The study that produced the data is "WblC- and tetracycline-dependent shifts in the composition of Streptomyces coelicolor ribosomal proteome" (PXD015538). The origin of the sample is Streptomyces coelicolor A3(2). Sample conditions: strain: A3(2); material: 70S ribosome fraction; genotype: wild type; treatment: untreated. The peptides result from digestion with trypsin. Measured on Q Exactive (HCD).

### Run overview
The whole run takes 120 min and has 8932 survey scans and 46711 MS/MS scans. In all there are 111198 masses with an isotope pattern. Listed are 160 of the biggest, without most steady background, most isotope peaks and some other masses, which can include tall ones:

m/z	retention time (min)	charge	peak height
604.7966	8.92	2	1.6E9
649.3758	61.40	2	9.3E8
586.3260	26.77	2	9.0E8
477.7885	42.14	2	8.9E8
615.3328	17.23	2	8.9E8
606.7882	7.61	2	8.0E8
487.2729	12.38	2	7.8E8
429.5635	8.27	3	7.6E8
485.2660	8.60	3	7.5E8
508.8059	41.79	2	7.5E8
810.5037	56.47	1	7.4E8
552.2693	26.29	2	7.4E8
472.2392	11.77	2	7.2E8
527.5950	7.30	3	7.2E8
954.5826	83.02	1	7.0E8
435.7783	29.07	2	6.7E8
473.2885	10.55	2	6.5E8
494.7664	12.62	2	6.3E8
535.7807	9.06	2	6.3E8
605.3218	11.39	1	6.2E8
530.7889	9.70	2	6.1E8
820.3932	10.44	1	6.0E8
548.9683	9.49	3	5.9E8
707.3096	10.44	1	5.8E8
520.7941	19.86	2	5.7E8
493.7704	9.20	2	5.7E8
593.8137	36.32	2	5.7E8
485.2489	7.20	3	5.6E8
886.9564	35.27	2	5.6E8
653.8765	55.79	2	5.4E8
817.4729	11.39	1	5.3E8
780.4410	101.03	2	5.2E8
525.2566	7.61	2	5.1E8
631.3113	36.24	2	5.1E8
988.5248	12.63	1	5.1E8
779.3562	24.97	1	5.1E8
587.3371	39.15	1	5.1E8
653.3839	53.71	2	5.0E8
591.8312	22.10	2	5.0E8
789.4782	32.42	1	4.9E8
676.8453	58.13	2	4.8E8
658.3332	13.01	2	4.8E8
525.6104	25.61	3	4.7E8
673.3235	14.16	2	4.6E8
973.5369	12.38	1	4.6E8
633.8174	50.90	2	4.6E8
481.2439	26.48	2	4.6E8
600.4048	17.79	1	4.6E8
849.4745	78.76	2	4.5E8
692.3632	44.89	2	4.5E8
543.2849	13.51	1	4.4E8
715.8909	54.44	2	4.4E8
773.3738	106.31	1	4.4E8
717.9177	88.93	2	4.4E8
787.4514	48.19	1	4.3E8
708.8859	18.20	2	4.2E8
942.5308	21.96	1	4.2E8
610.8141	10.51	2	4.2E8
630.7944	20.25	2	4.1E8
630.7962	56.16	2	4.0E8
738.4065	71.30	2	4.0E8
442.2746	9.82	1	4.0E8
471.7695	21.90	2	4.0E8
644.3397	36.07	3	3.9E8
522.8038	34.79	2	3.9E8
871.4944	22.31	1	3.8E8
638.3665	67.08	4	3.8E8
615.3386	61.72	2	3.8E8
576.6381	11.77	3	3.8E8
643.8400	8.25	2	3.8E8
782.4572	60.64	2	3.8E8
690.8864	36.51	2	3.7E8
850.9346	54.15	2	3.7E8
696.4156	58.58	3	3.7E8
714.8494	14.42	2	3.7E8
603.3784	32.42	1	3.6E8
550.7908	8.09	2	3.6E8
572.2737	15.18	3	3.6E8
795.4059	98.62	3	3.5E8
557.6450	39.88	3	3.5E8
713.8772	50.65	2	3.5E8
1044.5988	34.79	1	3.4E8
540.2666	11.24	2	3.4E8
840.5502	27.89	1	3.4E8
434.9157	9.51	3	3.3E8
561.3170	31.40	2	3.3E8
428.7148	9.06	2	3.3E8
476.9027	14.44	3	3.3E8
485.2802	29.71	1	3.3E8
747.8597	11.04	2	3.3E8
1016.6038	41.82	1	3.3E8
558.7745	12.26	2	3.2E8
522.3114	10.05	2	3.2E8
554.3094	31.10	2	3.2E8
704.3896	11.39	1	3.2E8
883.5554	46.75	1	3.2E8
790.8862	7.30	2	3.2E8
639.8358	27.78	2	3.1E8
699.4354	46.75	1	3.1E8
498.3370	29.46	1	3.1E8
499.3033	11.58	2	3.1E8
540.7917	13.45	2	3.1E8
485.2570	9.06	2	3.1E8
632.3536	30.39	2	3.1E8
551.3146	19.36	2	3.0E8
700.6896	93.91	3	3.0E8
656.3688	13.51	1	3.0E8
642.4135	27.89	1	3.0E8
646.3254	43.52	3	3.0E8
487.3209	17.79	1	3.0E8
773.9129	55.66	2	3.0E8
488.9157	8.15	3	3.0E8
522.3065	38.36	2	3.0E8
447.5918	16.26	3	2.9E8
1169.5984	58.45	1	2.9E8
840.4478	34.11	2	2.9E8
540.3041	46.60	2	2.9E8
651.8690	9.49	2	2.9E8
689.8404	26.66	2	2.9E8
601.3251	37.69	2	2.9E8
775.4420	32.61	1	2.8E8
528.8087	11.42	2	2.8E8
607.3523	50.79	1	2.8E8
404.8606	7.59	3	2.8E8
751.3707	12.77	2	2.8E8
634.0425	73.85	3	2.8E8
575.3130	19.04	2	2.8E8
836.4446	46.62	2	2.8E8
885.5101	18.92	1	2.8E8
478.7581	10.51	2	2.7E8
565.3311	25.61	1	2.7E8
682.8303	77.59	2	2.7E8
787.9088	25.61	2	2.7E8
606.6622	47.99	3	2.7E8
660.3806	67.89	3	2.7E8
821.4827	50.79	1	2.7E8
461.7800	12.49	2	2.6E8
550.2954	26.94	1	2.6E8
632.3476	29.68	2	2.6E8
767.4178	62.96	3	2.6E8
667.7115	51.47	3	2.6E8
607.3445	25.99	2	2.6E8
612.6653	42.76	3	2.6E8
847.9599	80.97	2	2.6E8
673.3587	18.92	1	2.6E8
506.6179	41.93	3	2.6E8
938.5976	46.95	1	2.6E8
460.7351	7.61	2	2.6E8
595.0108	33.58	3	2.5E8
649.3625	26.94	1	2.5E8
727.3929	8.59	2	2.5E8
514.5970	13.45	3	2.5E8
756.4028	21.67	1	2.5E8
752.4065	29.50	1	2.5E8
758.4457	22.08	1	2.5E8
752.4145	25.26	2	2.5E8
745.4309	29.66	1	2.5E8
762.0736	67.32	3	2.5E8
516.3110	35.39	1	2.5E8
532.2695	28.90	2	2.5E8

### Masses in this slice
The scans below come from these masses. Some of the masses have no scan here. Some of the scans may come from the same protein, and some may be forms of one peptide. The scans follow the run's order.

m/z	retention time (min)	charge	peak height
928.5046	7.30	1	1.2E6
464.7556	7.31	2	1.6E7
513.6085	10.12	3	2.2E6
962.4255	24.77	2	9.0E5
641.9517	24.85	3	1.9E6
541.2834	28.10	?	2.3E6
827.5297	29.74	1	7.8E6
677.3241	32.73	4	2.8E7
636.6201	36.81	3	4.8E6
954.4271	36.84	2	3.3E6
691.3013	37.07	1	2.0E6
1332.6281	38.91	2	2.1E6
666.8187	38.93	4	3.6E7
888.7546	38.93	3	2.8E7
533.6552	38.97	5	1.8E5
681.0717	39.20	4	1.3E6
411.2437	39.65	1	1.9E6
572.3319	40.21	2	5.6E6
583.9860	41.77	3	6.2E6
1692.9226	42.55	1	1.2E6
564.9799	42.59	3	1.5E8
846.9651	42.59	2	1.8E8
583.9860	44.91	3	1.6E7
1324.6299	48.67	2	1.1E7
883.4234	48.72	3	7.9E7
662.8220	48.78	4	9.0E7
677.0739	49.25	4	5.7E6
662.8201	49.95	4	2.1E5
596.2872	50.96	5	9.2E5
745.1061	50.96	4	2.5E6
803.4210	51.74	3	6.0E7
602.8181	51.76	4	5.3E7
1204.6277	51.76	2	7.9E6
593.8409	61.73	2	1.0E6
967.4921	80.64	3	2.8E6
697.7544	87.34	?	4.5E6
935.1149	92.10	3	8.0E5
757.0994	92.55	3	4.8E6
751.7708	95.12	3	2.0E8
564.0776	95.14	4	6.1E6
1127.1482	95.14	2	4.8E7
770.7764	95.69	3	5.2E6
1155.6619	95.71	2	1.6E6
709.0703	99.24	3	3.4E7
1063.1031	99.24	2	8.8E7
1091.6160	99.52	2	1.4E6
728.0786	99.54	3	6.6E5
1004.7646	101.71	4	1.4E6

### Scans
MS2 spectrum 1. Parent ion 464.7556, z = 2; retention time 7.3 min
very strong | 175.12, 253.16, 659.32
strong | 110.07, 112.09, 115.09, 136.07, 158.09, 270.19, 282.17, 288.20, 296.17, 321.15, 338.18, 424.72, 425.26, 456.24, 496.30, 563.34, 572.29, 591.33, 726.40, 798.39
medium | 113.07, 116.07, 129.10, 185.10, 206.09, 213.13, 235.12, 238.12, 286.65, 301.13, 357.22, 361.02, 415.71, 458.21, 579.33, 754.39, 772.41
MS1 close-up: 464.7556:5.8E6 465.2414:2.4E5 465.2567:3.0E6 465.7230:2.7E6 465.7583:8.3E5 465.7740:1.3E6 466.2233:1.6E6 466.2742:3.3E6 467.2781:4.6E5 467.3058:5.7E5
Sequence: IRSPHYR 95%
Protein: Small ribosomal subunit protein bS16 (rpsP, O69879)
Ion assignments:
  110.07 imm H
  112.09 imm R-17
  136.07 imm Y
  158.09 y1-17
  175.12 y1
  235.12 internal-PH
  253.16 b2-17
  270.19 b2
  286.65 y4^2
  296.17 b5^2
  301.13 internal-HY
  321.15 y2-17
  338.18 y2
  357.22 b3
  456.24 prec-17^2
  458.21 y3-17
  563.34 a5
  572.29 y4
  591.33 b5
  659.32 y5
  726.40 a6
  754.39 b6
  798.39 y6-17

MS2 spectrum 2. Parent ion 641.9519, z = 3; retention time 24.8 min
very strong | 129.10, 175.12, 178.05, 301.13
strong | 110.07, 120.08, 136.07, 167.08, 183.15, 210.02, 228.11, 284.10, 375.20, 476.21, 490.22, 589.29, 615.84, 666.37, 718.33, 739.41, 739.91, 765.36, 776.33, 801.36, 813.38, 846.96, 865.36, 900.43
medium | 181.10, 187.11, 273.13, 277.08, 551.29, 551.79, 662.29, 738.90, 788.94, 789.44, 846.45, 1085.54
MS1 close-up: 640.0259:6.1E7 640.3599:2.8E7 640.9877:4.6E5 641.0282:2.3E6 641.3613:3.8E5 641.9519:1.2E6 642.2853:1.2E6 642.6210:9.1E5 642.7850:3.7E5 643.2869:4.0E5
Sequence: YHPTYNPSVM(+15.99)EVDAER 99%
Protein: Small ribosomal subunit protein bS16 (rpsP, O69879)
Ion assignments:
  110.07 imm H
  136.07 imm Y
  175.12 y1
  273.13 a2
  301.13 b2
  375.20 y3
  476.21 internal-PTYN
  490.22 y4
  589.29 y5
  662.29 b5
  718.33 y6
  776.33 b6
  801.36 y7-64
  865.36 y7
  900.43 y8-64

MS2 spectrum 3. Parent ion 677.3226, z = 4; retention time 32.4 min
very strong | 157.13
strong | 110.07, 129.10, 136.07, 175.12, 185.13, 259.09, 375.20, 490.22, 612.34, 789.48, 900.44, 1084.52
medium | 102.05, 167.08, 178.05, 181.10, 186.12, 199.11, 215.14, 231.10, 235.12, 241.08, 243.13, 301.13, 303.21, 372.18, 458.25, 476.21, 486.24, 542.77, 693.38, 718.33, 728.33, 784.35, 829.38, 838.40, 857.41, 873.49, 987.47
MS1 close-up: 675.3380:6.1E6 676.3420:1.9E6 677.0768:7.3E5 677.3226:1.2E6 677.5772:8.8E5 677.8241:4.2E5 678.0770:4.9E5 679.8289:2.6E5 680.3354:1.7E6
Relative to scan 2, this peptide measures about 782.43 Da heavier. Recurring here: scan 2's y1, y3, y4 and y6.
Sequence: AIEEIGK(+42.01)YHPTYNPSVM(+15.99)EVDAER 60%
Protein: Small ribosomal subunit protein bS16 (rpsP, O69879), if the peptide is right
Ion assignments:
  102.05 imm E
  110.07 imm H
  136.07 imm Y
  157.13 a2
  175.12 y1
  181.10 internal-PT-18
  185.13 b2
  199.11 internal-PT
  215.14 internal-IE-28
  231.10 internal-EE-28
  235.12 internal-HP
  241.08 internal-EE-18
  243.13 internal-IE
  259.09 internal-EE
  301.13 internal-YH
  372.18 internal-IEE
  375.20 y3
  476.21 internal-PTYN
  490.22 y4
  718.33 y6
  900.44 y8-64
  987.47 y9-64
  1084.52 y10-64

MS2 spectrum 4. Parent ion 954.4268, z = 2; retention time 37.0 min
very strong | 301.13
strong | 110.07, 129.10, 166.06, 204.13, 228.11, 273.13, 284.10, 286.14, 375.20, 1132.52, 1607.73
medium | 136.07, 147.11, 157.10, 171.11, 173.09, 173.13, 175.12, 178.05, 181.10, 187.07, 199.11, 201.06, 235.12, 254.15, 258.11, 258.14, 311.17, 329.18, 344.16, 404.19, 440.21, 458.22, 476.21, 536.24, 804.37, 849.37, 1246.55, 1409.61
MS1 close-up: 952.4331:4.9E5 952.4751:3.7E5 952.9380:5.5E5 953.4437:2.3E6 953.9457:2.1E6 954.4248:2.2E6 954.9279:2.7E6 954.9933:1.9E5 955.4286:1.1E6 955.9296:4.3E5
Relative to scan 2, this peptide measures about 15.99 Da lighter. Shared peaks include that scan's b2, y1 and y3. Moved by the same mass: that scan's y7 to 849.37.
Sequence: YHPTYNPSVMEVDAER 90%
Protein: Small ribosomal subunit protein bS16 (rpsP, O69879)
Ion assignments:
  110.07 imm H
  136.07 imm Y
  171.11 internal-PT-28
  175.12 y1
  181.10 internal-PT-18
  187.07 internal-DA
  199.11 internal-PT
  235.12 internal-HP
  273.13 a2
  286.14 internal-VDA
  301.13 b2
  375.20 y3
  476.21 internal-PTYN
  804.37 y14^2
  849.37 y7
  1132.52 y10
  1607.73 y14

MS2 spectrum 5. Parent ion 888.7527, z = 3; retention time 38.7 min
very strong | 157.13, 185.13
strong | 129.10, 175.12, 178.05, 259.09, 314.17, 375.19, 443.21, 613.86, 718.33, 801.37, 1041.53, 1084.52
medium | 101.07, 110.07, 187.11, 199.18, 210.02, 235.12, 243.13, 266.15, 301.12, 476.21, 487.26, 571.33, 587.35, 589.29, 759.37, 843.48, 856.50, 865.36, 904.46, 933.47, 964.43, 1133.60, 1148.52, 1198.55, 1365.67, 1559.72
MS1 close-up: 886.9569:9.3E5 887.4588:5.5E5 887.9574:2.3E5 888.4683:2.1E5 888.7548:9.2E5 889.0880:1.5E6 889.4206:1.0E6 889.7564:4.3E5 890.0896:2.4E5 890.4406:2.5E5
Relative to scan 2, the neutral mass is about 740.40 Da heavier. Shared peaks include scan 2's y1, y3, y5, y6 and y7. Moved by the same mass: that scan's b2 to 1041.53 (b9 here).
Sequence: AIEEIGKYHPTYNPSVM(+15.99)EVDAER 99%
Protein: Small ribosomal subunit protein bS16 (rpsP, O69879)
Ion assignments:
  110.07 imm H
  157.13 a2
  175.12 y1
  185.13 b2
  187.11 internal-SV
  235.12 internal-HP
  243.13 internal-IE
  259.09 internal-EE
  301.12 internal-YH
  314.17 b3
  375.19 y3
  443.21 b4
  476.21 internal-PTYN
  589.29 y5
  718.33 y6
  801.37 y7-64
  865.36 y7
  904.46 b8
  964.43 y8
  1041.53 b9
  1084.52 y10-64
  1148.52 y10
  1198.55 y11-64
  1559.72 y14-64

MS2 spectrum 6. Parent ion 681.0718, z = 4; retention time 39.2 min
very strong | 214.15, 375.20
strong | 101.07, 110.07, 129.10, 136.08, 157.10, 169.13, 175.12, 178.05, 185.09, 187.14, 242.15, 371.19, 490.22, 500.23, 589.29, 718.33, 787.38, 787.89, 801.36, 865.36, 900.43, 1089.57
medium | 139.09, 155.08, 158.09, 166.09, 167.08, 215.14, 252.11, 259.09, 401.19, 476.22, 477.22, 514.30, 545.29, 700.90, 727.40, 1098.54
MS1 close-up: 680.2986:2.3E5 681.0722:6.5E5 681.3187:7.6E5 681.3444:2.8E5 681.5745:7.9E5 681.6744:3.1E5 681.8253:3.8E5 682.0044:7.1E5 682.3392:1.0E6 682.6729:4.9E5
Against scan 5, the neutral mass is about 57.02 Da heavier. The peaks in common include scan 5's y1, y3, y5, y6 and y7. Shifted by that mass: scan 5's b2 to 242.15, b3 to 371.19, b4 to 500.23, b9 to 1098.54.
Sequence: (+57.02)-AIEEIGKYHPTYNPSVM(+15.99)EVDAER 75%
Protein: Small ribosomal subunit protein bS16 (rpsP, O69879), if the peptide is right
Ion assignments:
  101.07 a1
  110.07 imm H
  136.08 imm Y
  157.10 internal-PS-28
  158.09 y1-17
  167.08 internal-PS-18
  175.12 y1
  185.09 internal-PS
  214.15 a2
  242.15 b2
  259.09 internal-EE
  371.19 b3
  375.20 y3
  490.22 y4
  500.23 b4
  589.29 y5
  718.33 y6
  787.38 b13^2
  787.89 b13^2 13C
  801.36 y7-64
  865.36 y7
  900.43 y8-64
  1098.54 b9

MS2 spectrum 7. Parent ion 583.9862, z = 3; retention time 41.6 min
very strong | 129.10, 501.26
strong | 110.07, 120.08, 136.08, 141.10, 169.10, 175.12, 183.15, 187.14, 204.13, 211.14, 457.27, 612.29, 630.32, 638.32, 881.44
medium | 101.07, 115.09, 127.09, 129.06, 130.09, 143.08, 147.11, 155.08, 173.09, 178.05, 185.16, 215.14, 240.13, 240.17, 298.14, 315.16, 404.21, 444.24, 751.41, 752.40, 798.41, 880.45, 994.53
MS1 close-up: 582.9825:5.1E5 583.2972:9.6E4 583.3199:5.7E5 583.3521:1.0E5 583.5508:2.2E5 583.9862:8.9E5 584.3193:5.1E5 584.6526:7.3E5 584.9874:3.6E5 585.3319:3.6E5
Sequence: FKGEPAPAPLLQPAE(+57.02)K 40%
Protein: Small ribosomal subunit protein bS16 (rpsP, O69879), if the peptide is right
Ion assignments:
  101.07 imm Q
  120.08 imm F
  129.10 y1-18
  130.09 y1-17
  147.11 y1
  240.13 internal-APA
  298.14 internal-EPA
  315.16 y5^2
  404.21 y3
  501.26 y4
  612.29 y5-17
  630.32 b6
  798.41 b8

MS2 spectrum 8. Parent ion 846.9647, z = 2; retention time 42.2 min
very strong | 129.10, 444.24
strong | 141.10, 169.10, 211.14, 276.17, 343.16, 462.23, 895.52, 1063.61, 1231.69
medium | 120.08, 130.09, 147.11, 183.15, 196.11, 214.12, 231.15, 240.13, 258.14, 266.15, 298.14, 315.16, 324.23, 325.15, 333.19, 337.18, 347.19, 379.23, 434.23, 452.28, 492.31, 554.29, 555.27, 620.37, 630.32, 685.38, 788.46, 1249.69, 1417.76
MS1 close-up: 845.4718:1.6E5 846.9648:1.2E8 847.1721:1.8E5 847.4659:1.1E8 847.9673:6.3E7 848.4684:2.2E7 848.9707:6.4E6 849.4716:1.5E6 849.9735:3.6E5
Sequence: FKGEPAPAPLLQPAEK 99%
Protein: Small ribosomal subunit protein bS16 (rpsP, O69879)
Ion assignments:
  120.08 imm F
  129.10 y1-18
  130.09 y1-17
  141.10 internal-PA-28
  147.11 y1
  169.10 internal-PA
  183.15 internal-PL-28
  211.14 internal-PL
  240.13 internal-APA
  258.14 y2-18
  266.15 internal-PAP
  276.17 b2
  298.14 internal-EPA
  315.16 internal-KGE
  324.23 internal-PLL
  333.19 b3
  337.18 internal-PAPA
  347.19 y3
  379.23 internal-PAPL
  434.23 a4
  444.24 y4
  452.28 internal-PLLQ
  462.23 b4
  492.31 internal-PAPLL
  554.29 y5-18
  555.27 y5-17
  620.37 internal-PAPLLQ
  630.32 b6
  685.38 y6
  895.52 y8
  1063.61 y10
  1231.69 y12
  1249.69 b12

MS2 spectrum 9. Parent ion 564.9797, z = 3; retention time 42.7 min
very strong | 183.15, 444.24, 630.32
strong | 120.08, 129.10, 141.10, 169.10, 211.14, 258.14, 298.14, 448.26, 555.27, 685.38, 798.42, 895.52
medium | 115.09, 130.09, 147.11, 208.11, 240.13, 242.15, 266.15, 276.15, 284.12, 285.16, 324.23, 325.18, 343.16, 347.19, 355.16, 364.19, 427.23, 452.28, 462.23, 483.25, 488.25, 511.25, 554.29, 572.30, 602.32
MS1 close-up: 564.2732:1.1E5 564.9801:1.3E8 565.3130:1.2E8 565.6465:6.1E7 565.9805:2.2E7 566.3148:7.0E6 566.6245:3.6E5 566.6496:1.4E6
The same neutral mass as scan 8, in a different charge state. The peaks in common include scan 8's b4, b6, y1, y3, y4, y6 and y8.
Sequence: FKGEPAPAPLLQPAEK 99%
Protein: Small ribosomal subunit protein bS16 (rpsP, O69879)
Ion assignments:
  120.08 imm F
  129.10 y1-18
  130.09 y1-17
  141.10 internal-PA-28
  147.11 y1
  169.10 internal-PA
  183.15 internal-PL-28
  211.14 internal-PL
  240.13 internal-APA
  242.15 internal-LQ
  258.14 y2-18
  266.15 internal-PAP
  276.15 y2
  284.12 internal-GEP
  298.14 internal-EPA
  324.23 internal-PLL
  347.19 y3
  355.16 internal-GEPA
  364.19 b7^2
  444.24 y4
  448.26 y8^2
  452.28 internal-PLLQ
  462.23 b4
  554.29 y5-18
  555.27 y5-17
  572.30 y5
  602.32 a6
  630.32 b6
  685.38 y6
  895.52 y8

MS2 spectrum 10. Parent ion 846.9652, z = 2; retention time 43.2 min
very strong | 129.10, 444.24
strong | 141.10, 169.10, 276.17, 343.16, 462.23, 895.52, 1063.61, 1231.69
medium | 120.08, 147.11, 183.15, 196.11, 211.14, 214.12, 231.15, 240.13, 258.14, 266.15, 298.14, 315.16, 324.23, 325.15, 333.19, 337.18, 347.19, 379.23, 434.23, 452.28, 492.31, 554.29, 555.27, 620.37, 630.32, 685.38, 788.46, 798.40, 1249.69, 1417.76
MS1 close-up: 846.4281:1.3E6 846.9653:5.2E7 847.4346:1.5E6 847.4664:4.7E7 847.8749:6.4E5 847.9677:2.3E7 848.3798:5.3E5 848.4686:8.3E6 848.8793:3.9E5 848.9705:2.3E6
The same precursor as scan 8. Shared peaks include scan 8's b12, y1, y3, y4, y6, y8, y10 and y12.
Sequence: FKGEPAPAPLLQPAEK 99%
Protein: Small ribosomal subunit protein bS16 (rpsP, O69879)
Ion assignments:
  120.08 imm F
  129.10 y1-18
  141.10 internal-PA-28
  147.11 y1
  169.10 internal-PA
  183.15 internal-PL-28
  211.14 internal-PL
  240.13 internal-APA
  258.14 y2-18
  266.15 internal-PAP
  276.17 b2
  298.14 internal-EPA
  315.16 internal-KGE
  324.23 internal-PLL
  333.19 b3
  337.18 internal-PAPA
  347.19 y3
  379.23 internal-PAPL
  434.23 a4
  444.24 y4
  452.28 internal-PLLQ
  462.23 b4
  492.31 internal-PAPLL
  554.29 y5-18
  555.27 y5-17
  620.37 internal-PAPLLQ
  630.32 b6
  685.38 y6
  798.40 b8
  895.52 y8
  1063.61 y10
  1231.69 y12
  1249.69 b12
  1417.76 b14

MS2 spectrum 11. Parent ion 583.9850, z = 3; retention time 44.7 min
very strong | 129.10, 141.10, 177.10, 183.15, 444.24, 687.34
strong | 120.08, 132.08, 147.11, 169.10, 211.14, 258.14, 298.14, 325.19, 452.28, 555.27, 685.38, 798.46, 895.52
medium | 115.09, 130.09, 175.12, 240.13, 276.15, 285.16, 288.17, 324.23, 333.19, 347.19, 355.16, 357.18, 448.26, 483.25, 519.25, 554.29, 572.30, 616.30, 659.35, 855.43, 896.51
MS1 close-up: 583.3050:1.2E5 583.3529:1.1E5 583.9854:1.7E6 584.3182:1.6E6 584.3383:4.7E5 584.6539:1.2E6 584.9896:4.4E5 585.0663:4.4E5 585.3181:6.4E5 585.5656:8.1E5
Against scan 9, this peptide measures about 57.02 Da heavier. Shared peaks include that scan's y1, y2, y3, y4, y5, y6, y8 and y8^2. Moved by the same mass: that scan's b4 to 519.25, b6 to 687.34.
Sequence: (+57.02)-FKGEPAPAPLLQPAEK 50%; alternatively FK(+57.02)GEPAPAPLLQPAEK 20%
Positional isomers that this scan does not fully resolve.
Protein: Small ribosomal subunit protein bS16 (rpsP, O69879), if the peptide is right
Ion assignments (first sequence):
  120.08 imm F
  129.10 y1-18
  130.09 y1-17
  141.10 internal-PA-28
  147.11 y1
  169.10 internal-PA
  177.10 a1
  183.15 internal-PL-28
  211.14 internal-PL
  240.13 internal-APA
  258.14 y2-18
  276.15 y2
  298.14 internal-EPA
  324.23 internal-PLL
  333.19 b2
  347.19 y3
  355.16 internal-GEPA
  444.24 y4
  448.26 y8^2
  452.28 internal-PLLQ
  519.25 b4
  554.29 y5-18
  555.27 y5-17
  572.30 y5
  616.30 b5
  685.38 y6
  687.34 b6
  798.46 y7
  855.43 b8
  895.52 y8

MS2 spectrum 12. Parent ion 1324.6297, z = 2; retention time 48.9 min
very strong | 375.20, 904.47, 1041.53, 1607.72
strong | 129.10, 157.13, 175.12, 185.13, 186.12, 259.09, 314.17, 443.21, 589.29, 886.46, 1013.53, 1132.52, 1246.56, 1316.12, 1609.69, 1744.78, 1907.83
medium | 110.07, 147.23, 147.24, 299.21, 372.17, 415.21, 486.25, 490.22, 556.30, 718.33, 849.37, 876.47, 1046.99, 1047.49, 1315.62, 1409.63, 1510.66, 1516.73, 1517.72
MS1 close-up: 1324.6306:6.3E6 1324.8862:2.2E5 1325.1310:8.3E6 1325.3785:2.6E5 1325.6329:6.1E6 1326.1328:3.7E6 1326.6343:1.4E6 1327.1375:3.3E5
Compared with scan 5, this peptide measures about 15.99 Da lighter. Recurring here: that scan's b3, b4, b8, b9, y1, y3, y5 and y6. Shifted by that mass: scan 5's y7 to 849.37, y10 to 1132.52.
Sequence: AIEEIGKYHPTYNPSVMEVDAER 99%
Protein: Small ribosomal subunit protein bS16 (rpsP, O69879)
Ion assignments:
  110.07 imm H
  157.13 a2
  175.12 y1
  185.13 b2
  186.12 internal-GK
  259.09 internal-EE
  299.21 internal-IGK
  314.17 b3
  372.17 internal-IEE
  375.20 y3
  415.21 a4
  443.21 b4
  486.25 internal-GKYH
  490.22 y4
  556.30 b5
  589.29 y5
  718.33 y6
  849.37 y7
  876.47 a8
  886.46 b8-18
  904.47 b8
  1013.53 a9
  1041.53 b9
  1046.99 y18^2
  1047.49 y18^2 13C
  1132.52 y10
  1246.56 y11
  1315.62 prec-18^2
  1316.12 prec-17^2
  1409.63 y12
  1510.66 y13
  1516.73 b13
  1607.72 y14
  1744.78 y15
  1907.83 y16

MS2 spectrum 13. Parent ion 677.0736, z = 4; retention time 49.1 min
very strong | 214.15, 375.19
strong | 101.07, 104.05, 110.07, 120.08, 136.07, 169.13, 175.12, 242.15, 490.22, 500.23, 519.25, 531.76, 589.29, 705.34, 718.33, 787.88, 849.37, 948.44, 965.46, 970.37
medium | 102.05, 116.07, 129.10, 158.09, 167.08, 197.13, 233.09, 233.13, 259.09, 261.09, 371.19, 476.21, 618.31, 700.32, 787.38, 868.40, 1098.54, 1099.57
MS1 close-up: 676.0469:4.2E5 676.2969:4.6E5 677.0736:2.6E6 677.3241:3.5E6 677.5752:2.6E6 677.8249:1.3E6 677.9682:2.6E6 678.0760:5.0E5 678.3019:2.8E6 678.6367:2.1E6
Relative to scan 12, this peptide measures about 57.02 Da heavier. Shared peaks include scan 12's y1, y3, y4, y5, y6 and y7. Shifted by that mass: that scan's b2 to 242.15, b3 to 371.19, b4 to 500.23, b9 to 1098.54.
Sequence: (+57.02)-AIEEIGKYHPTYNPSVMEVDAER 75%
Protein: Small ribosomal subunit protein bS16 (rpsP, O69879), if the peptide is right
Ion assignments:
  101.07 a1
  102.05 imm E
  104.05 imm M
  110.07 imm H
  136.07 imm Y
  158.09 y1-17
  175.12 y1
  214.15 a2
  233.09 internal-ME-28
  242.15 b2
  259.09 internal-EE
  261.09 internal-ME
  371.19 b3
  375.19 y3
  476.21 internal-PTYN
  490.22 y4
  500.23 b4
  589.29 y5
  700.32 y6-18
  718.33 y6
  787.38 b13^2
  787.88 b13^2 13C
  849.37 y7
  948.44 y8
  1098.54 b9

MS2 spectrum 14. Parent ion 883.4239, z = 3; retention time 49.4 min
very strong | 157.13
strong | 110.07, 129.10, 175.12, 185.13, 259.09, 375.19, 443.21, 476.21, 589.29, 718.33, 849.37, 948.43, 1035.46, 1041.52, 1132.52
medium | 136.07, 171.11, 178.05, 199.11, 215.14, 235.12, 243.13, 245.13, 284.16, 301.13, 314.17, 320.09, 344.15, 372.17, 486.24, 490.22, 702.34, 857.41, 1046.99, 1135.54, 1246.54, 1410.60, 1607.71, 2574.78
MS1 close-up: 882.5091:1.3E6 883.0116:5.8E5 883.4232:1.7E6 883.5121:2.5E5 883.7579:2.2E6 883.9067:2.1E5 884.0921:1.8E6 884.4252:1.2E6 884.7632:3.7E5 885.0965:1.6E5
The same neutral mass as scan 12, in a different charge state and at about the same time. Shared peaks include that scan's y4, y5, y6, y7, y10, y11, y14 and y18^2.
Sequence: AIEEIGKYHPTYNPSVMEVDAER 99%
Protein: Small ribosomal subunit protein bS16 (rpsP, O69879)
Ion assignments:
  110.07 imm H
  136.07 imm Y
  157.13 a2
  171.11 internal-IG
  175.12 y1
  185.13 b2
  199.11 internal-PT
  215.14 internal-IE-28
  235.12 internal-HP
  243.13 internal-IE
  259.09 internal-EE
  284.16 internal-PSV
  301.13 internal-YH
  314.17 b3
  372.17 internal-IEE
  375.19 y3
  443.21 b4
  476.21 internal-PTYN
  486.24 internal-GKYH
  490.22 y4
  589.29 y5
  718.33 y6
  849.37 y7
  948.43 y8
  1035.46 y9
  1041.52 b9
  1046.99 y18^2
  1132.52 y10
  1246.54 y11
  1607.71 y14

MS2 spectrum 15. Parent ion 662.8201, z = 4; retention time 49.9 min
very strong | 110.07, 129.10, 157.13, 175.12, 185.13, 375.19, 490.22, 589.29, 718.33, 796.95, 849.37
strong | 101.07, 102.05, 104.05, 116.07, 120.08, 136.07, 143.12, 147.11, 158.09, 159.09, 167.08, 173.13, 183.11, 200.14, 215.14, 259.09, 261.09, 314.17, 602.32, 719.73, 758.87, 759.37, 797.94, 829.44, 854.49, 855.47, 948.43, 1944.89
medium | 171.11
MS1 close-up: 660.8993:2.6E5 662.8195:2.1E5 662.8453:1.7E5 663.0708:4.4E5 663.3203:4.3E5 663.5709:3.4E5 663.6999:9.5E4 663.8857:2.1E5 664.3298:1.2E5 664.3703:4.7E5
Same neutral mass as scan 14, at another charge. Shared peaks include scan 14's b3, y1, y3, y4, y5, y6, y7 and y8.
Sequence: AIEEIGKYHPTYNPSVMEVDAER 90%
Protein: Small ribosomal subunit protein bS16 (rpsP, O69879)
Ion assignments:
  102.05 imm E
  104.05 imm M
  110.07 imm H
  136.07 imm Y
  143.12 internal-IG-28
  157.13 a2
  158.09 y1-17
  171.11 internal-IG
  175.12 y1
  185.13 b2
  259.09 internal-EE
  261.09 internal-ME
  314.17 b3
  375.19 y3
  490.22 y4
  589.29 y5
  718.33 y6
  758.87 b13^2
  759.37 b13^2 13C
  849.37 y7
  948.43 y8

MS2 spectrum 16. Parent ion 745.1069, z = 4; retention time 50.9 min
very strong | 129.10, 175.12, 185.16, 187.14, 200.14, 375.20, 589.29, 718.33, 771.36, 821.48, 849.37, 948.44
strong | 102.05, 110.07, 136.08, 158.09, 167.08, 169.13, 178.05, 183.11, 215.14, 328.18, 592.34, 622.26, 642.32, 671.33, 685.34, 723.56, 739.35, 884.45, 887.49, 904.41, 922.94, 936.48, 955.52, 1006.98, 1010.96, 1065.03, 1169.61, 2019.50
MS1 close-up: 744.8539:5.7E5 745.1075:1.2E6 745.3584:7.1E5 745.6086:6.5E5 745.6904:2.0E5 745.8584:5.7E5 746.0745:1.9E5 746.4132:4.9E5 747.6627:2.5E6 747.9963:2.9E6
Sequence: DGRAIEEIGKYHPTYNPSVMEVDAER via the M+1 peak 90%
Protein: Small ribosomal subunit protein bS16 (rpsP, O69879)
Ion assignments:
  102.05 imm E
  110.07 imm H
  136.08 imm Y
  158.09 y1-17
  175.12 y1
  375.20 y3
  589.29 y5
  642.32 b6
  685.34 b12^2
  718.33 y6
  771.36 b7
  849.37 y7
  884.45 b8
  922.94 b16^2
  948.44 y8

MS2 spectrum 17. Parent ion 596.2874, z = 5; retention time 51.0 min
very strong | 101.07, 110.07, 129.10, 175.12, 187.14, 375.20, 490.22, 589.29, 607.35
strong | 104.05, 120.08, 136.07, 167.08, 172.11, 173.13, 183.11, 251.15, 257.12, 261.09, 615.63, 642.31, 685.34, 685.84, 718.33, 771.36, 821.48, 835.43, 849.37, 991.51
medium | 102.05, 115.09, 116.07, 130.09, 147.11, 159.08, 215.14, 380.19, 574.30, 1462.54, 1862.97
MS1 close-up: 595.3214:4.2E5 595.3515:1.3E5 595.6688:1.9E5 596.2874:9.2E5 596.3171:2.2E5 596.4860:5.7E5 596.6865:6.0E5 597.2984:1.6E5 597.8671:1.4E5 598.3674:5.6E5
Sequence: DGRAIEEIGKYHPTYNPSVMEVDAER via the M+1 peak 90%
Protein: Small ribosomal subunit protein bS16 (rpsP, O69879)
Ion assignments:
  102.05 imm E
  104.05 imm M
  110.07 imm H
  136.07 imm Y
  175.12 y1
  261.09 internal-ME
  375.20 y3
  490.22 y4
  589.29 y5
  615.63 b16^3
  642.31 b6
  685.34 b12^2
  685.84 b12^2 13C
  718.33 y6
  771.36 b7
  849.37 y7

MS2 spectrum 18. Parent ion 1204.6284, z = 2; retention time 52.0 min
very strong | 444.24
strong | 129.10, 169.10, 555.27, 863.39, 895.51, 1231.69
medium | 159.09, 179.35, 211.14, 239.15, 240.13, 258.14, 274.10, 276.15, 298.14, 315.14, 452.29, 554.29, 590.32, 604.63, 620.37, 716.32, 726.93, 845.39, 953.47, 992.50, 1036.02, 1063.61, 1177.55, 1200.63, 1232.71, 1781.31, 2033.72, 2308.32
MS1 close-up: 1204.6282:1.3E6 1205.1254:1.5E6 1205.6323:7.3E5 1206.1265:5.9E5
Against scan 9, the neutral mass is about 715.32 Da heavier. The peaks in common include scan 9's y2, y4 and y8. Moved by the same mass: scan 9's b4 to 1177.55 (b10 here).
Sequence: TGDWQKFKGEPAPAPLLQPAEK 90%
Protein: Small ribosomal subunit protein bS16 (rpsP, O69879)
Ion assignments:
  129.10 y1-18
  159.09 imm W
  169.10 internal-PA
  211.14 internal-PL
  240.13 internal-APA
  258.14 y2-18
  274.10 b3
  276.15 y2
  298.14 internal-EPA
  315.14 internal-WQ
  444.24 y4
  554.29 y5-18
  555.27 y5-17
  716.32 b6
  845.39 b7-18
  863.39 b7
  895.51 y8
  1063.61 y10
  1177.55 b10
  1231.69 y12

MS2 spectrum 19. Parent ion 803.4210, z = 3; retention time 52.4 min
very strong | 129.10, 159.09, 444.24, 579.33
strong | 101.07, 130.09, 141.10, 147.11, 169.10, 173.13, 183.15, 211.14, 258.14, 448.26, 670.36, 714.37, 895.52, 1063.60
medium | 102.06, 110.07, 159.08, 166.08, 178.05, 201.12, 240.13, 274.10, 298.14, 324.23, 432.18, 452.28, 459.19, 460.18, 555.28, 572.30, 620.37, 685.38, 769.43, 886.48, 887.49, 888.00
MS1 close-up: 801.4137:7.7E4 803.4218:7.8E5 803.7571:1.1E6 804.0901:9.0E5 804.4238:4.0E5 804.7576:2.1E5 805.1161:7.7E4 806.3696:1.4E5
Same neutral mass as scan 18, at another charge and at about the same time. The peaks in common include that scan's b3, y4, y8 and y10.
Sequence: TGDWQKFKGEPAPAPLLQPAEK 90%
Protein: Small ribosomal subunit protein bS16 (rpsP, O69879)
Ion assignments:
  101.07 imm Q
  102.06 imm E
  129.10 y1-18
  130.09 y1-17
  147.11 y1
  159.08 b2
  159.09 imm W
  240.13 internal-APA
  258.14 y2-18
  274.10 b3
  298.14 internal-EPA
  324.23 internal-PLL
  432.18 a4
  444.24 y4
  448.26 y8^2
  452.28 internal-PLLQ
  460.18 b4
  555.28 y5-17
  572.30 y5
  620.37 internal-PAPLLQ
  685.38 y6
  895.52 y8
  1063.60 y10

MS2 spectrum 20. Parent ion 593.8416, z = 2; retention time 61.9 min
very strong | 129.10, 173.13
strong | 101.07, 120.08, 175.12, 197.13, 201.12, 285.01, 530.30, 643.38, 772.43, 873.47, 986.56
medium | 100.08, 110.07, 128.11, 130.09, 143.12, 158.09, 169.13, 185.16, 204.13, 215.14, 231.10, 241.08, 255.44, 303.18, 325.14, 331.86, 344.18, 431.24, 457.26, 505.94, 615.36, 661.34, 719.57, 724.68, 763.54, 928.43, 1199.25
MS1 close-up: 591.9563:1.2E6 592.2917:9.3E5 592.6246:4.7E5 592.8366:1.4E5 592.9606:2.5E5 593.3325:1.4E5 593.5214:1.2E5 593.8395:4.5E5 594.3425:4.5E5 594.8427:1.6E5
Sequence: TVLTEIVQGAR 99%
Protein: Uncharacterized protein (SCO7718, Q9AK10)
Ion assignments:
  101.07 imm Q
  158.09 y1-17
  173.13 a2
  175.12 y1
  197.13 internal-LT-18
  201.12 b2
  215.14 internal-LT
  231.10 internal-TE
  303.18 y3
  344.18 internal-LTE
  431.24 y4
  457.26 internal-LTEI
  530.30 y5
  643.38 y6
  772.43 y7
  873.47 y8
  986.56 y9

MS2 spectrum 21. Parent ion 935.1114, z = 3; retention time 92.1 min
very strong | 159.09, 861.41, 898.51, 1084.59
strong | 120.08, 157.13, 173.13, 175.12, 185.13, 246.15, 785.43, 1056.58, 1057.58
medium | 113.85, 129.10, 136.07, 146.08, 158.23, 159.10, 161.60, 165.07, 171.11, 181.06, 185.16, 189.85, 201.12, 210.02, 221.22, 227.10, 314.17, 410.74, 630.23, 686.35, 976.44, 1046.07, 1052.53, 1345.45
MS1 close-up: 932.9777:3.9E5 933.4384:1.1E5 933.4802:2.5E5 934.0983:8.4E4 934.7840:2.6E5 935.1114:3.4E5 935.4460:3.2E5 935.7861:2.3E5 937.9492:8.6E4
Sequence: VARPDFVLWPEN(+0.98)SSDIDPFANADAR 80%; alternatively VARPDFVLWPENSSDIDPFANADAR via the M+1 peak 10%
Deamidation and a 13C precursor both add about 1 Da.
Protein: Apolipoprotein N-acyltransferase (lnt, Q9EX26)
Ion assignments (first sequence):
  120.08 imm F
  159.09 imm W
  171.11 b2
  175.12 y1
  227.10 internal-PE
  246.15 y2
  686.35 b6
  785.43 b7
  861.41 y8
  898.51 b8
  976.44 y9
  1084.59 b9

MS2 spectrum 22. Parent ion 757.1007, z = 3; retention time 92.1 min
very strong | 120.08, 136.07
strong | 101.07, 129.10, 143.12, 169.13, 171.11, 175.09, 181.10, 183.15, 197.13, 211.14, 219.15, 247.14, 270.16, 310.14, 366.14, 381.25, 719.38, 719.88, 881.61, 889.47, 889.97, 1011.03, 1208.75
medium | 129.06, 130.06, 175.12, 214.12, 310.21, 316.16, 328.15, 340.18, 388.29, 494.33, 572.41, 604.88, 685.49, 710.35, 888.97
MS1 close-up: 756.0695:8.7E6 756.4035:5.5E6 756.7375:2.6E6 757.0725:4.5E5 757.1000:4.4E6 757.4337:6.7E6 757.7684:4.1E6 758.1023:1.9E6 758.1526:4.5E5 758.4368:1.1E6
Sequence: VAYW(+15.99)LGVGAQPTEPVLAILKK 35%
Protein: Small ribosomal subunit protein bS16 (rpsP, O69879), if the peptide is right
Ion assignments:
  101.07 imm Q
  129.10 y1-18
  136.07 imm Y
  143.12 a2
  171.11 b2
  214.12 internal-GVG
  310.14 internal-PTE-18
  310.21 internal-PVL
  316.16 b3-18
  328.15 internal-PTE
  381.25 internal-PVLA
  388.29 y3
  494.33 internal-PVLAI
  572.41 y5
  604.88 y11^2
  685.49 y6
  881.61 y8
  1208.75 y11

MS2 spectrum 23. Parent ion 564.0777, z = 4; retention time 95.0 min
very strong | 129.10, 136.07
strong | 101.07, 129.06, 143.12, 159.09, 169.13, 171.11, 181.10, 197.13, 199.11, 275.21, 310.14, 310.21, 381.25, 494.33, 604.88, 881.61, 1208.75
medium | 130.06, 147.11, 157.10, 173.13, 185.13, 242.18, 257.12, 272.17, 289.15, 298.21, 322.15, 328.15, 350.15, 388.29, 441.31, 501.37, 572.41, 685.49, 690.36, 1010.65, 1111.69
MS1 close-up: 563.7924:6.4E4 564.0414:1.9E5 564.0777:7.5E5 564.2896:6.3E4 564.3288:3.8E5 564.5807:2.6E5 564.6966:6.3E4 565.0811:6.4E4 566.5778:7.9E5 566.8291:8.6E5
Sequence: VAYWLGVGAQPTEPVLAILKK 99%
Protein: Small ribosomal subunit protein bS16 (rpsP, O69879)
Ion assignments:
  101.07 imm Q
  129.06 internal-GA
  129.10 y1-18
  136.07 imm Y
  143.12 a2
  147.11 y1
  157.10 internal-GV
  159.09 imm W
  169.13 internal-PV-28
  171.11 b2
  181.10 internal-PT-18
  185.13 internal-LA
  197.13 internal-PV
  199.11 internal-PT
  242.18 internal-LK
  257.12 internal-GAQ
  275.21 y2
  298.21 internal-LAI
  310.14 internal-PTE-18
  310.21 internal-PVL
  322.15 internal-YW-28
  328.15 internal-PTE
  350.15 internal-YW
  381.25 internal-PVLA
  388.29 y3
  441.31 y8^2
  494.33 internal-PVLAI
  501.37 y4
  572.41 y5
  604.88 y11^2
  685.49 y6
  690.36 b6
  881.61 y8
  1010.65 y9
  1111.69 y10
  1208.75 y11

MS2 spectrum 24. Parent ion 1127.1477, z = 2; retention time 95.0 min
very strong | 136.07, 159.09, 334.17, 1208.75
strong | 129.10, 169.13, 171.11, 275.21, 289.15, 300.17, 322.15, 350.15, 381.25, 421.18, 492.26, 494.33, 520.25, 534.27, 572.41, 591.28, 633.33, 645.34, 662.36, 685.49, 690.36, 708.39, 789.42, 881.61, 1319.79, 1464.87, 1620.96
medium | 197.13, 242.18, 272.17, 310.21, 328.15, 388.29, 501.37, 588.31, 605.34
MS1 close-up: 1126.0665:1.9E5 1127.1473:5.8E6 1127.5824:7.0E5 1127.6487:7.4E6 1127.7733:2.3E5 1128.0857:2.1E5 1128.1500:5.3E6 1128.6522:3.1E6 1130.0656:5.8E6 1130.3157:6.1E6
The same neutral mass as scan 23, at another charge and at about the same time. The peaks in common include that scan's b6, y2, y3, y4, y5, y6, y8 and y11.
Sequence: VAYWLGVGAQPTEPVLAILKK 99%
Protein: Small ribosomal subunit protein bS16 (rpsP, O69879)
Ion assignments:
  129.10 y1-18
  136.07 imm Y
  159.09 imm W
  169.13 internal-PV-28
  171.11 b2
  197.13 internal-PV
  242.18 internal-LK
  272.17 internal-WL-28
  275.21 y2
  300.17 internal-WL
  310.21 internal-PVL
  322.15 internal-YW-28
  328.15 internal-PTE
  334.17 b3
  350.15 internal-YW
  381.25 internal-PVLA
  388.29 y3
  421.18 internal-AYW
  492.26 a4
  494.33 internal-PVLAI
  501.37 y4
  520.25 b4
  534.27 internal-AYWL
  572.41 y5
  605.34 a5
  633.33 b5
  662.36 a6
  685.49 y6
  690.36 b6
  789.42 b7
  881.61 y8
  1208.75 y11
  1319.79 y12-17
  1464.87 y14
  1620.96 y16

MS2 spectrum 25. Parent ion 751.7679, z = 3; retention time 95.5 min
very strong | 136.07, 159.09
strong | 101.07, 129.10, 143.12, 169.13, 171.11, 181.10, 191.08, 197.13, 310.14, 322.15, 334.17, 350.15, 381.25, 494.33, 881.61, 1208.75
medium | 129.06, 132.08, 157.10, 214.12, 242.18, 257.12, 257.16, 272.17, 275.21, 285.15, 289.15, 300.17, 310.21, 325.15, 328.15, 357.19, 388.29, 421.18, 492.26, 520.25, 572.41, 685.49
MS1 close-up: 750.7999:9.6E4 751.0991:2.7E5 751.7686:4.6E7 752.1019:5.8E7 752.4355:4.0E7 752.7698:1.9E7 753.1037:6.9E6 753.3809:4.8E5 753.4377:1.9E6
The same neutral mass as scan 23, in a different charge state. Recurring here: scan 23's b2, y2, y3, y5, y6, y8 and y11.
Sequence: VAYWLGVGAQPTEPVLAILKK 90%
Protein: Small ribosomal subunit protein bS16 (rpsP, O69879)
Ion assignments:
  101.07 imm Q
  129.06 internal-GA
  129.10 y1-18
  136.07 imm Y
  143.12 a2
  157.10 internal-GV
  159.09 imm W
  169.13 internal-PV-28
  171.11 b2
  197.13 internal-PV
  214.12 internal-GVG
  242.18 internal-LK
  257.12 internal-GAQ
  272.17 internal-WL-28
  275.21 y2
  285.15 internal-GVGA
  300.17 internal-WL
  310.14 internal-PTE-18
  310.21 internal-PVL
  322.15 internal-YW-28
  328.15 internal-PTE
  334.17 b3
  350.15 internal-YW
  357.19 internal-WLG
  381.25 internal-PVLA
  388.29 y3
  421.18 internal-AYW
  492.26 a4
  494.33 internal-PVLAI
  520.25 b4
  572.41 y5
  685.49 y6
  881.61 y8
  1208.75 y11

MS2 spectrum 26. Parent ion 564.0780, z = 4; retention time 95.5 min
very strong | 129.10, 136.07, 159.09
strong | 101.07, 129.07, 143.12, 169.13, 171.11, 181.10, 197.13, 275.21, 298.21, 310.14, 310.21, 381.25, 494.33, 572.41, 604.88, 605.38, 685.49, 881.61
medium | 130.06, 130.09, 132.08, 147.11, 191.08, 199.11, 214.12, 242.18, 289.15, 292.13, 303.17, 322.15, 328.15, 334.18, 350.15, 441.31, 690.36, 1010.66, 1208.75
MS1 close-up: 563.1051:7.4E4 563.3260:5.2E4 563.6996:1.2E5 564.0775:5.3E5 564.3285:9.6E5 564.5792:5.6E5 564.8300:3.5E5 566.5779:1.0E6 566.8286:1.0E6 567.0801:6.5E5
Same neutral mass as scan 25, in a different charge state and at about the same time. Recurring here: that scan's b2, b3, y2, y5, y6, y8 and y11.
Sequence: VAYWLGVGAQPTEPVLAILKK 99%
Protein: Small ribosomal subunit protein bS16 (rpsP, O69879)
Ion assignments:
  101.07 imm Q
  129.07 internal-GA
  129.10 y1-18
  130.09 y1-17
  136.07 imm Y
  143.12 a2
  147.11 y1
  159.09 imm W
  169.13 internal-PV-28
  171.11 b2
  181.10 internal-PT-18
  197.13 internal-PV
  199.11 internal-PT
  214.12 internal-GVG
  242.18 internal-LK
  275.21 y2
  298.21 internal-LAI
  310.14 internal-PTE-18
  310.21 internal-PVL
  322.15 internal-YW-28
  328.15 internal-PTE
  334.18 b3
  350.15 internal-YW
  381.25 internal-PVLA
  441.31 y8^2
  494.33 internal-PVLAI
  572.41 y5
  604.88 y11^2
  605.38 y11^2 13C
  685.49 y6
  690.36 b6
  881.61 y8
  1010.66 y9
  1208.75 y11

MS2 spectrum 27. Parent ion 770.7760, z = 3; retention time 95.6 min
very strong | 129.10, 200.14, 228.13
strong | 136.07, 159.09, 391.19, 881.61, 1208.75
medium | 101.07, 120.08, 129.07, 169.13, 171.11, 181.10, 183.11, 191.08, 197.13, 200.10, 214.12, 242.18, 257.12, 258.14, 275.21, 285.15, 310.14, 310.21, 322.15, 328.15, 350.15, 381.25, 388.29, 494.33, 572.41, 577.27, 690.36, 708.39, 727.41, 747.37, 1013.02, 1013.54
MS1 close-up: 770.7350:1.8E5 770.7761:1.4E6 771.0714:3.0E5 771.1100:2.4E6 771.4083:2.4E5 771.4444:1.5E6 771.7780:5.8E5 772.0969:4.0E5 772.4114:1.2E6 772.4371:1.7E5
Relative to scan 26, the neutral mass is about 57.02 Da heavier. Shared peaks include scan 26's y2, y5, y8 and y11. Moved by the same mass: that scan's b2 to 228.13, b3 to 391.19, b6 to 747.37.
Sequence: (+57.02)-VAYWLGVGAQPTEPVLAILKK 70%
Protein: Small ribosomal subunit protein bS16 (rpsP, O69879), if the peptide is right
Ion assignments:
  101.07 imm Q
  129.07 internal-GA
  129.10 a1
  136.07 imm Y
  159.09 imm W
  169.13 internal-PV-28
  171.11 internal-LG
  197.13 internal-PV
  200.10 internal-AQ
  200.14 a2
  214.12 internal-GVG
  228.13 b2
  242.18 internal-LK
  257.12 internal-GAQ
  275.21 y2
  285.15 internal-GVGA
  310.14 internal-PTE-18
  310.21 internal-PVL
  322.15 internal-YW-28
  328.15 internal-PTE
  350.15 internal-YW
  381.25 internal-PVLA
  388.29 y3
  391.19 b3
  494.33 internal-PVLAI
  572.41 y5
  577.27 b4
  690.36 b5
  747.37 b6
  881.61 y8
  1208.75 y11

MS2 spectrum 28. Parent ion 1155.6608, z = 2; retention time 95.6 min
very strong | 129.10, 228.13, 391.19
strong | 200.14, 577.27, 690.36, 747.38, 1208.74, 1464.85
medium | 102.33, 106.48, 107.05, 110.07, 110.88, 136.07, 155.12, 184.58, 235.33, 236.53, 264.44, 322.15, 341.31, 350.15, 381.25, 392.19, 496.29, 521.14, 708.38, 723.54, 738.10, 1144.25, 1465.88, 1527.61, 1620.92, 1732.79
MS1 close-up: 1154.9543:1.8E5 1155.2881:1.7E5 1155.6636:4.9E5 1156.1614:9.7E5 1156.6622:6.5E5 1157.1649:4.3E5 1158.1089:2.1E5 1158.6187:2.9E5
Sequence: (+57.02)-VAYWLGVGAQPTEPVLAILKK 40%
Protein: Small ribosomal subunit protein bS16 (rpsP, O69879), if the peptide is right
Ion assignments:
  129.10 a1
  136.07 imm Y
  200.14 a2
  228.13 b2
  322.15 internal-YW-28
  350.15 internal-YW
  381.25 internal-PVLA
  391.19 b3
  577.27 b4
  690.36 b5
  747.38 b6
  1208.74 y11
  1464.85 y14
  1620.92 y16

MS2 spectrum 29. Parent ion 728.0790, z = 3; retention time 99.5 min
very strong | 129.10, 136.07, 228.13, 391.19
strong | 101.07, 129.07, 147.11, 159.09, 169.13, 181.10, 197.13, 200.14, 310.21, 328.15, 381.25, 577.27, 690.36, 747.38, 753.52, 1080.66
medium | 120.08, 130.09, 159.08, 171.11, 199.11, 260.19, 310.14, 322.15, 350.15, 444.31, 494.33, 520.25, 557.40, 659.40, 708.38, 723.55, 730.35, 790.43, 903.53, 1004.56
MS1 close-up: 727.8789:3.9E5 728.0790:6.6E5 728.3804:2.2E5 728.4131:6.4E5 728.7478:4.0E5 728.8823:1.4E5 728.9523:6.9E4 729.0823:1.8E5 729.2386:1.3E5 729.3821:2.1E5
Sequence: (+57.02)-VAYWLGVGAQPTEPVLAILK 75%
Protein: Small ribosomal subunit protein bS16 (rpsP, O69879), if the peptide is right
Ion assignments:
  101.07 imm Q
  129.07 internal-GA
  129.10 a1
  130.09 y1-17
  136.07 imm Y
  147.11 y1
  159.09 imm W
  169.13 internal-PV-28
  171.11 internal-LG
  181.10 internal-PT-18
  197.13 internal-PV
  199.11 internal-PT
  200.14 a2
  228.13 b2
  260.19 y2
  310.14 internal-PTE-18
  310.21 internal-PVL
  322.15 internal-YW-28
  328.15 internal-PTE
  350.15 internal-YW
  381.25 internal-PVLA
  391.19 b3
  444.31 y4
  494.33 internal-PVLAI
  520.25 internal-YWLG
  557.40 y5
  577.27 b4
  690.36 b5
  747.38 b6
  753.52 y7
  1004.56 y19-18^2
  1080.66 y10

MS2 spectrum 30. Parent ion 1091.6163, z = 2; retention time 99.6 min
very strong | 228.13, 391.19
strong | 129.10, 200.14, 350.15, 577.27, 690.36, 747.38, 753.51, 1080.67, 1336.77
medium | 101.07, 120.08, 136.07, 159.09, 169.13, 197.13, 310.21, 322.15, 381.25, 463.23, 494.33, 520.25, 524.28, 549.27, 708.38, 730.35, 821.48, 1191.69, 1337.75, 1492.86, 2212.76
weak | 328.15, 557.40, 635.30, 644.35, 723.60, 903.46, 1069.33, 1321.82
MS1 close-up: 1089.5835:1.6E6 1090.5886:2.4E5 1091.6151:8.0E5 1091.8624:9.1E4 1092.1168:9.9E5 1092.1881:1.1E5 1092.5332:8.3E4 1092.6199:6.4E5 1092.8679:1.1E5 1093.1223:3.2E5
Sequence: (+57.02)-VAYWLGVGAQPTEPVLAILK 75%
Protein: Small ribosomal subunit protein bS16 (rpsP, O69879), if the peptide is right
Ion assignments:
  101.07 imm Q
  129.10 a1
  136.07 imm Y
  159.09 imm W
  169.13 internal-PV-28
  197.13 internal-PV
  200.14 a2
  228.13 b2
  310.21 internal-PVL
  322.15 internal-YW-28
  328.15 internal-PTE
  350.15 internal-YW
  381.25 internal-PVLA
  391.19 b3
  463.23 internal-YWL
  494.33 internal-PVLAI
  520.25 internal-YWLG
  549.27 a4
  557.40 y5
  577.27 b4
  690.36 b5
  747.38 b6
  753.51 y7
  903.46 b8
  1080.67 y10
  1191.69 y11-17
  1336.77 y13
  1492.86 y15

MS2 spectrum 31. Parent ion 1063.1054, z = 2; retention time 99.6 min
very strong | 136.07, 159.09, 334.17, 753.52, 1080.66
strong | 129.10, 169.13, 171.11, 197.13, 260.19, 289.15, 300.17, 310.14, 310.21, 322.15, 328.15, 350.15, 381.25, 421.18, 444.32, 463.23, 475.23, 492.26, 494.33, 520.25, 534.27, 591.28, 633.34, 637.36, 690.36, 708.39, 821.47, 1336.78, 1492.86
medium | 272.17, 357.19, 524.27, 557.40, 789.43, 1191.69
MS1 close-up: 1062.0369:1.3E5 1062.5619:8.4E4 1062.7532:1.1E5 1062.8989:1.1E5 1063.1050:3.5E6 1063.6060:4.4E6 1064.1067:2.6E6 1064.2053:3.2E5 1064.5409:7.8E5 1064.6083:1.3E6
Compared with scan 24, the neutral mass is about 128.08 Da lighter. The peaks in common include scan 24's b2, b3, b4, b5, b6 and b7. Shifted by that mass: that scan's y3 to 260.19 (y2 here), y5 to 444.32 (y4 here), y6 to 557.40 (y5 here), y8 to 753.52 (y7 here), y11 to 1080.66 (y10 here).
Sequence: VAYWLGVGAQPTEPVLAILK 99%
Protein: Small ribosomal subunit protein bS16 (rpsP, O69879)
Ion assignments:
  129.10 y1-18
  136.07 imm Y
  159.09 imm W
  169.13 internal-PV-28
  171.11 b2
  197.13 internal-PV
  260.19 y2
  272.17 internal-WL-28
  300.17 internal-WL
  310.14 internal-PTE-18
  310.21 internal-PVL
  322.15 internal-YW-28
  328.15 internal-PTE
  334.17 b3
  350.15 internal-YW
  357.19 internal-WLG
  381.25 internal-PVLA
  421.18 internal-AYW
  444.32 y4
  463.23 internal-YWL
  492.26 a4
  494.33 internal-PVLAI
  520.25 b4
  524.27 internal-PTEPV
  534.27 internal-AYWL
  557.40 y5
  633.34 b5
  690.36 b6
  753.52 y7
  789.43 b7
  1080.66 y10
  1191.69 y11-17
  1336.78 y13
  1492.86 y15

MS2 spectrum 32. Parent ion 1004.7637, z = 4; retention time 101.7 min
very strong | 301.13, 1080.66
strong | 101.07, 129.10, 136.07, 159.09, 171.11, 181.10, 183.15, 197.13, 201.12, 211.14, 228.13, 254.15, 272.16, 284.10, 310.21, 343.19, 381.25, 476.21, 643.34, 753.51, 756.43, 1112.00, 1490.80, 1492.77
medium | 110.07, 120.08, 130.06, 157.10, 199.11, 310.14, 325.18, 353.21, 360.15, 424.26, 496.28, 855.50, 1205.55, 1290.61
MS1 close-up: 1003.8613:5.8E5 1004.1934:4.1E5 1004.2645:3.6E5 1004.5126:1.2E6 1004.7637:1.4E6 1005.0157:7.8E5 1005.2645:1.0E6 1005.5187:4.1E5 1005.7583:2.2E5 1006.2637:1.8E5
Sequence: YHPTYNPSVMEVDAERVAYWLGVGAQPTEPVLAILK via the M+2 peak 55%
Protein: Small ribosomal subunit protein bS16 (rpsP, O69879), if the peptide is right
Ion assignments:
  101.07 imm Q
  110.07 imm H
  129.10 y1-18
  136.07 imm Y
  159.09 imm W
  228.13 internal-VGA
  301.13 b2
  381.25 internal-PVLA
  476.21 internal-PTYN
  753.51 y7
  1080.66 y10
  1112.00 b19^2

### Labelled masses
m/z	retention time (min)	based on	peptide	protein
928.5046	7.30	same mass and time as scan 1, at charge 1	IRSPHYR	rpsP
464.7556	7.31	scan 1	IRSPHYR	rpsP
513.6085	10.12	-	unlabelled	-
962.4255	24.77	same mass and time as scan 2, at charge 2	YHPTYNPSVM(+15.99)EVDAER	rpsP
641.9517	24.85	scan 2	YHPTYNPSVM(+15.99)EVDAER	rpsP
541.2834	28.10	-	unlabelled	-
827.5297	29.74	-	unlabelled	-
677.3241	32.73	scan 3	AIEEIGK(+42.01)YHPTYNPSVM(+15.99)EVDAER (uncertain)	rpsP, if the peptide is right
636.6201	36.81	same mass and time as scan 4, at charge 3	YHPTYNPSVMEVDAER	rpsP
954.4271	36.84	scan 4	YHPTYNPSVMEVDAER	rpsP
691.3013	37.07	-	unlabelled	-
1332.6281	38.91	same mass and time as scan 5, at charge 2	AIEEIGKYHPTYNPSVM(+15.99)EVDAER	rpsP
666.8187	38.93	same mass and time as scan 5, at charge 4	AIEEIGKYHPTYNPSVM(+15.99)EVDAER	rpsP
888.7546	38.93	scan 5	AIEEIGKYHPTYNPSVM(+15.99)EVDAER	rpsP
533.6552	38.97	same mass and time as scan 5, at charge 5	AIEEIGKYHPTYNPSVM(+15.99)EVDAER	rpsP
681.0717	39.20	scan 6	(+57.02)-AIEEIGKYHPTYNPSVM(+15.99)EVDAER (uncertain)	rpsP, if the peptide is right
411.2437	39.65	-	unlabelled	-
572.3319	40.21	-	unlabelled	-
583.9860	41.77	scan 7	FKGEPAPAPLLQPAE(+57.02)K (only a guess)	rpsP, if the peptide is right
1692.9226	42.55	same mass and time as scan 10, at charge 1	FKGEPAPAPLLQPAEK	rpsP
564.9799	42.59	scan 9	FKGEPAPAPLLQPAEK	rpsP
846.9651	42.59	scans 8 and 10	FKGEPAPAPLLQPAEK	rpsP
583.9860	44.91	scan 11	(+57.02)-FKGEPAPAPLLQPAEK (uncertain)	rpsP, if the peptide is right
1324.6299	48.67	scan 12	AIEEIGKYHPTYNPSVMEVDAER	rpsP
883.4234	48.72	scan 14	AIEEIGKYHPTYNPSVMEVDAER	rpsP
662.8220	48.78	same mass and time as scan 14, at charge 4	AIEEIGKYHPTYNPSVMEVDAER	rpsP
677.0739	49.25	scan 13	(+57.02)-AIEEIGKYHPTYNPSVMEVDAER (uncertain)	rpsP, if the peptide is right
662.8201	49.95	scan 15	AIEEIGKYHPTYNPSVMEVDAER	rpsP
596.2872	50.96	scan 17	DGRAIEEIGKYHPTYNPSVMEVDAER via the M+1 peak	rpsP
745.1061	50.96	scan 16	DGRAIEEIGKYHPTYNPSVMEVDAER via the M+1 peak	rpsP
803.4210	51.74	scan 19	TGDWQKFKGEPAPAPLLQPAEK	rpsP
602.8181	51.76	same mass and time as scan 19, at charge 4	TGDWQKFKGEPAPAPLLQPAEK	rpsP
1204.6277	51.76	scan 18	TGDWQKFKGEPAPAPLLQPAEK	rpsP
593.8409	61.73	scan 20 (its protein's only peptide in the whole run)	TVLTEIVQGAR	Uncharacterized protein (Q9AK10) (rests on one peptide)
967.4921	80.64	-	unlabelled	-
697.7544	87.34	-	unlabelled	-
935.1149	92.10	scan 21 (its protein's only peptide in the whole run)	VARPDFVLWPEN(+0.98)SSDIDPFANADAR (uncertain)	lnt (rests on one peptide)
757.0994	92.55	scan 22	VAYW(+15.99)LGVGAQPTEPVLAILKK (only a guess)	rpsP, if the peptide is right
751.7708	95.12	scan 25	VAYWLGVGAQPTEPVLAILKK	rpsP
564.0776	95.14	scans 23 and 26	VAYWLGVGAQPTEPVLAILKK	rpsP
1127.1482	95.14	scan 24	VAYWLGVGAQPTEPVLAILKK	rpsP
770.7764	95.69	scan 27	(+57.02)-VAYWLGVGAQPTEPVLAILKK (uncertain)	rpsP, if the peptide is right
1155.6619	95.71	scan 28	(+57.02)-VAYWLGVGAQPTEPVLAILKK (only a guess)	rpsP, if the peptide is right
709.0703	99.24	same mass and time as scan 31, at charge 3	VAYWLGVGAQPTEPVLAILK	rpsP
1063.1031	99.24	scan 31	VAYWLGVGAQPTEPVLAILK	rpsP
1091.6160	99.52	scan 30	(+57.02)-VAYWLGVGAQPTEPVLAILK (uncertain)	rpsP, if the peptide is right
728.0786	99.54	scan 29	(+57.02)-VAYWLGVGAQPTEPVLAILK (uncertain)	rpsP, if the peptide is right
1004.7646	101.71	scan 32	YHPTYNPSVMEVDAERVAYWLGVGAQPTEPVLAILK via the M+2 peak (uncertain)	rpsP, if the peptide is right

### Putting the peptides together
- Scans 1, 2, 4, 5, 8, 9, 10, 12, 14, 15, 16, 17, 18, 19, 23, 24, 25, 26 and 31: 8 peptides of Small ribosomal subunit protein bS16 (rpsP, O69879). These scans cover residues 13-19 and 30-98 of its 139 residues. Scans 3, 6, 7, 11, 13, 22, 27, 28, 29, 30 and 32 may belong here too.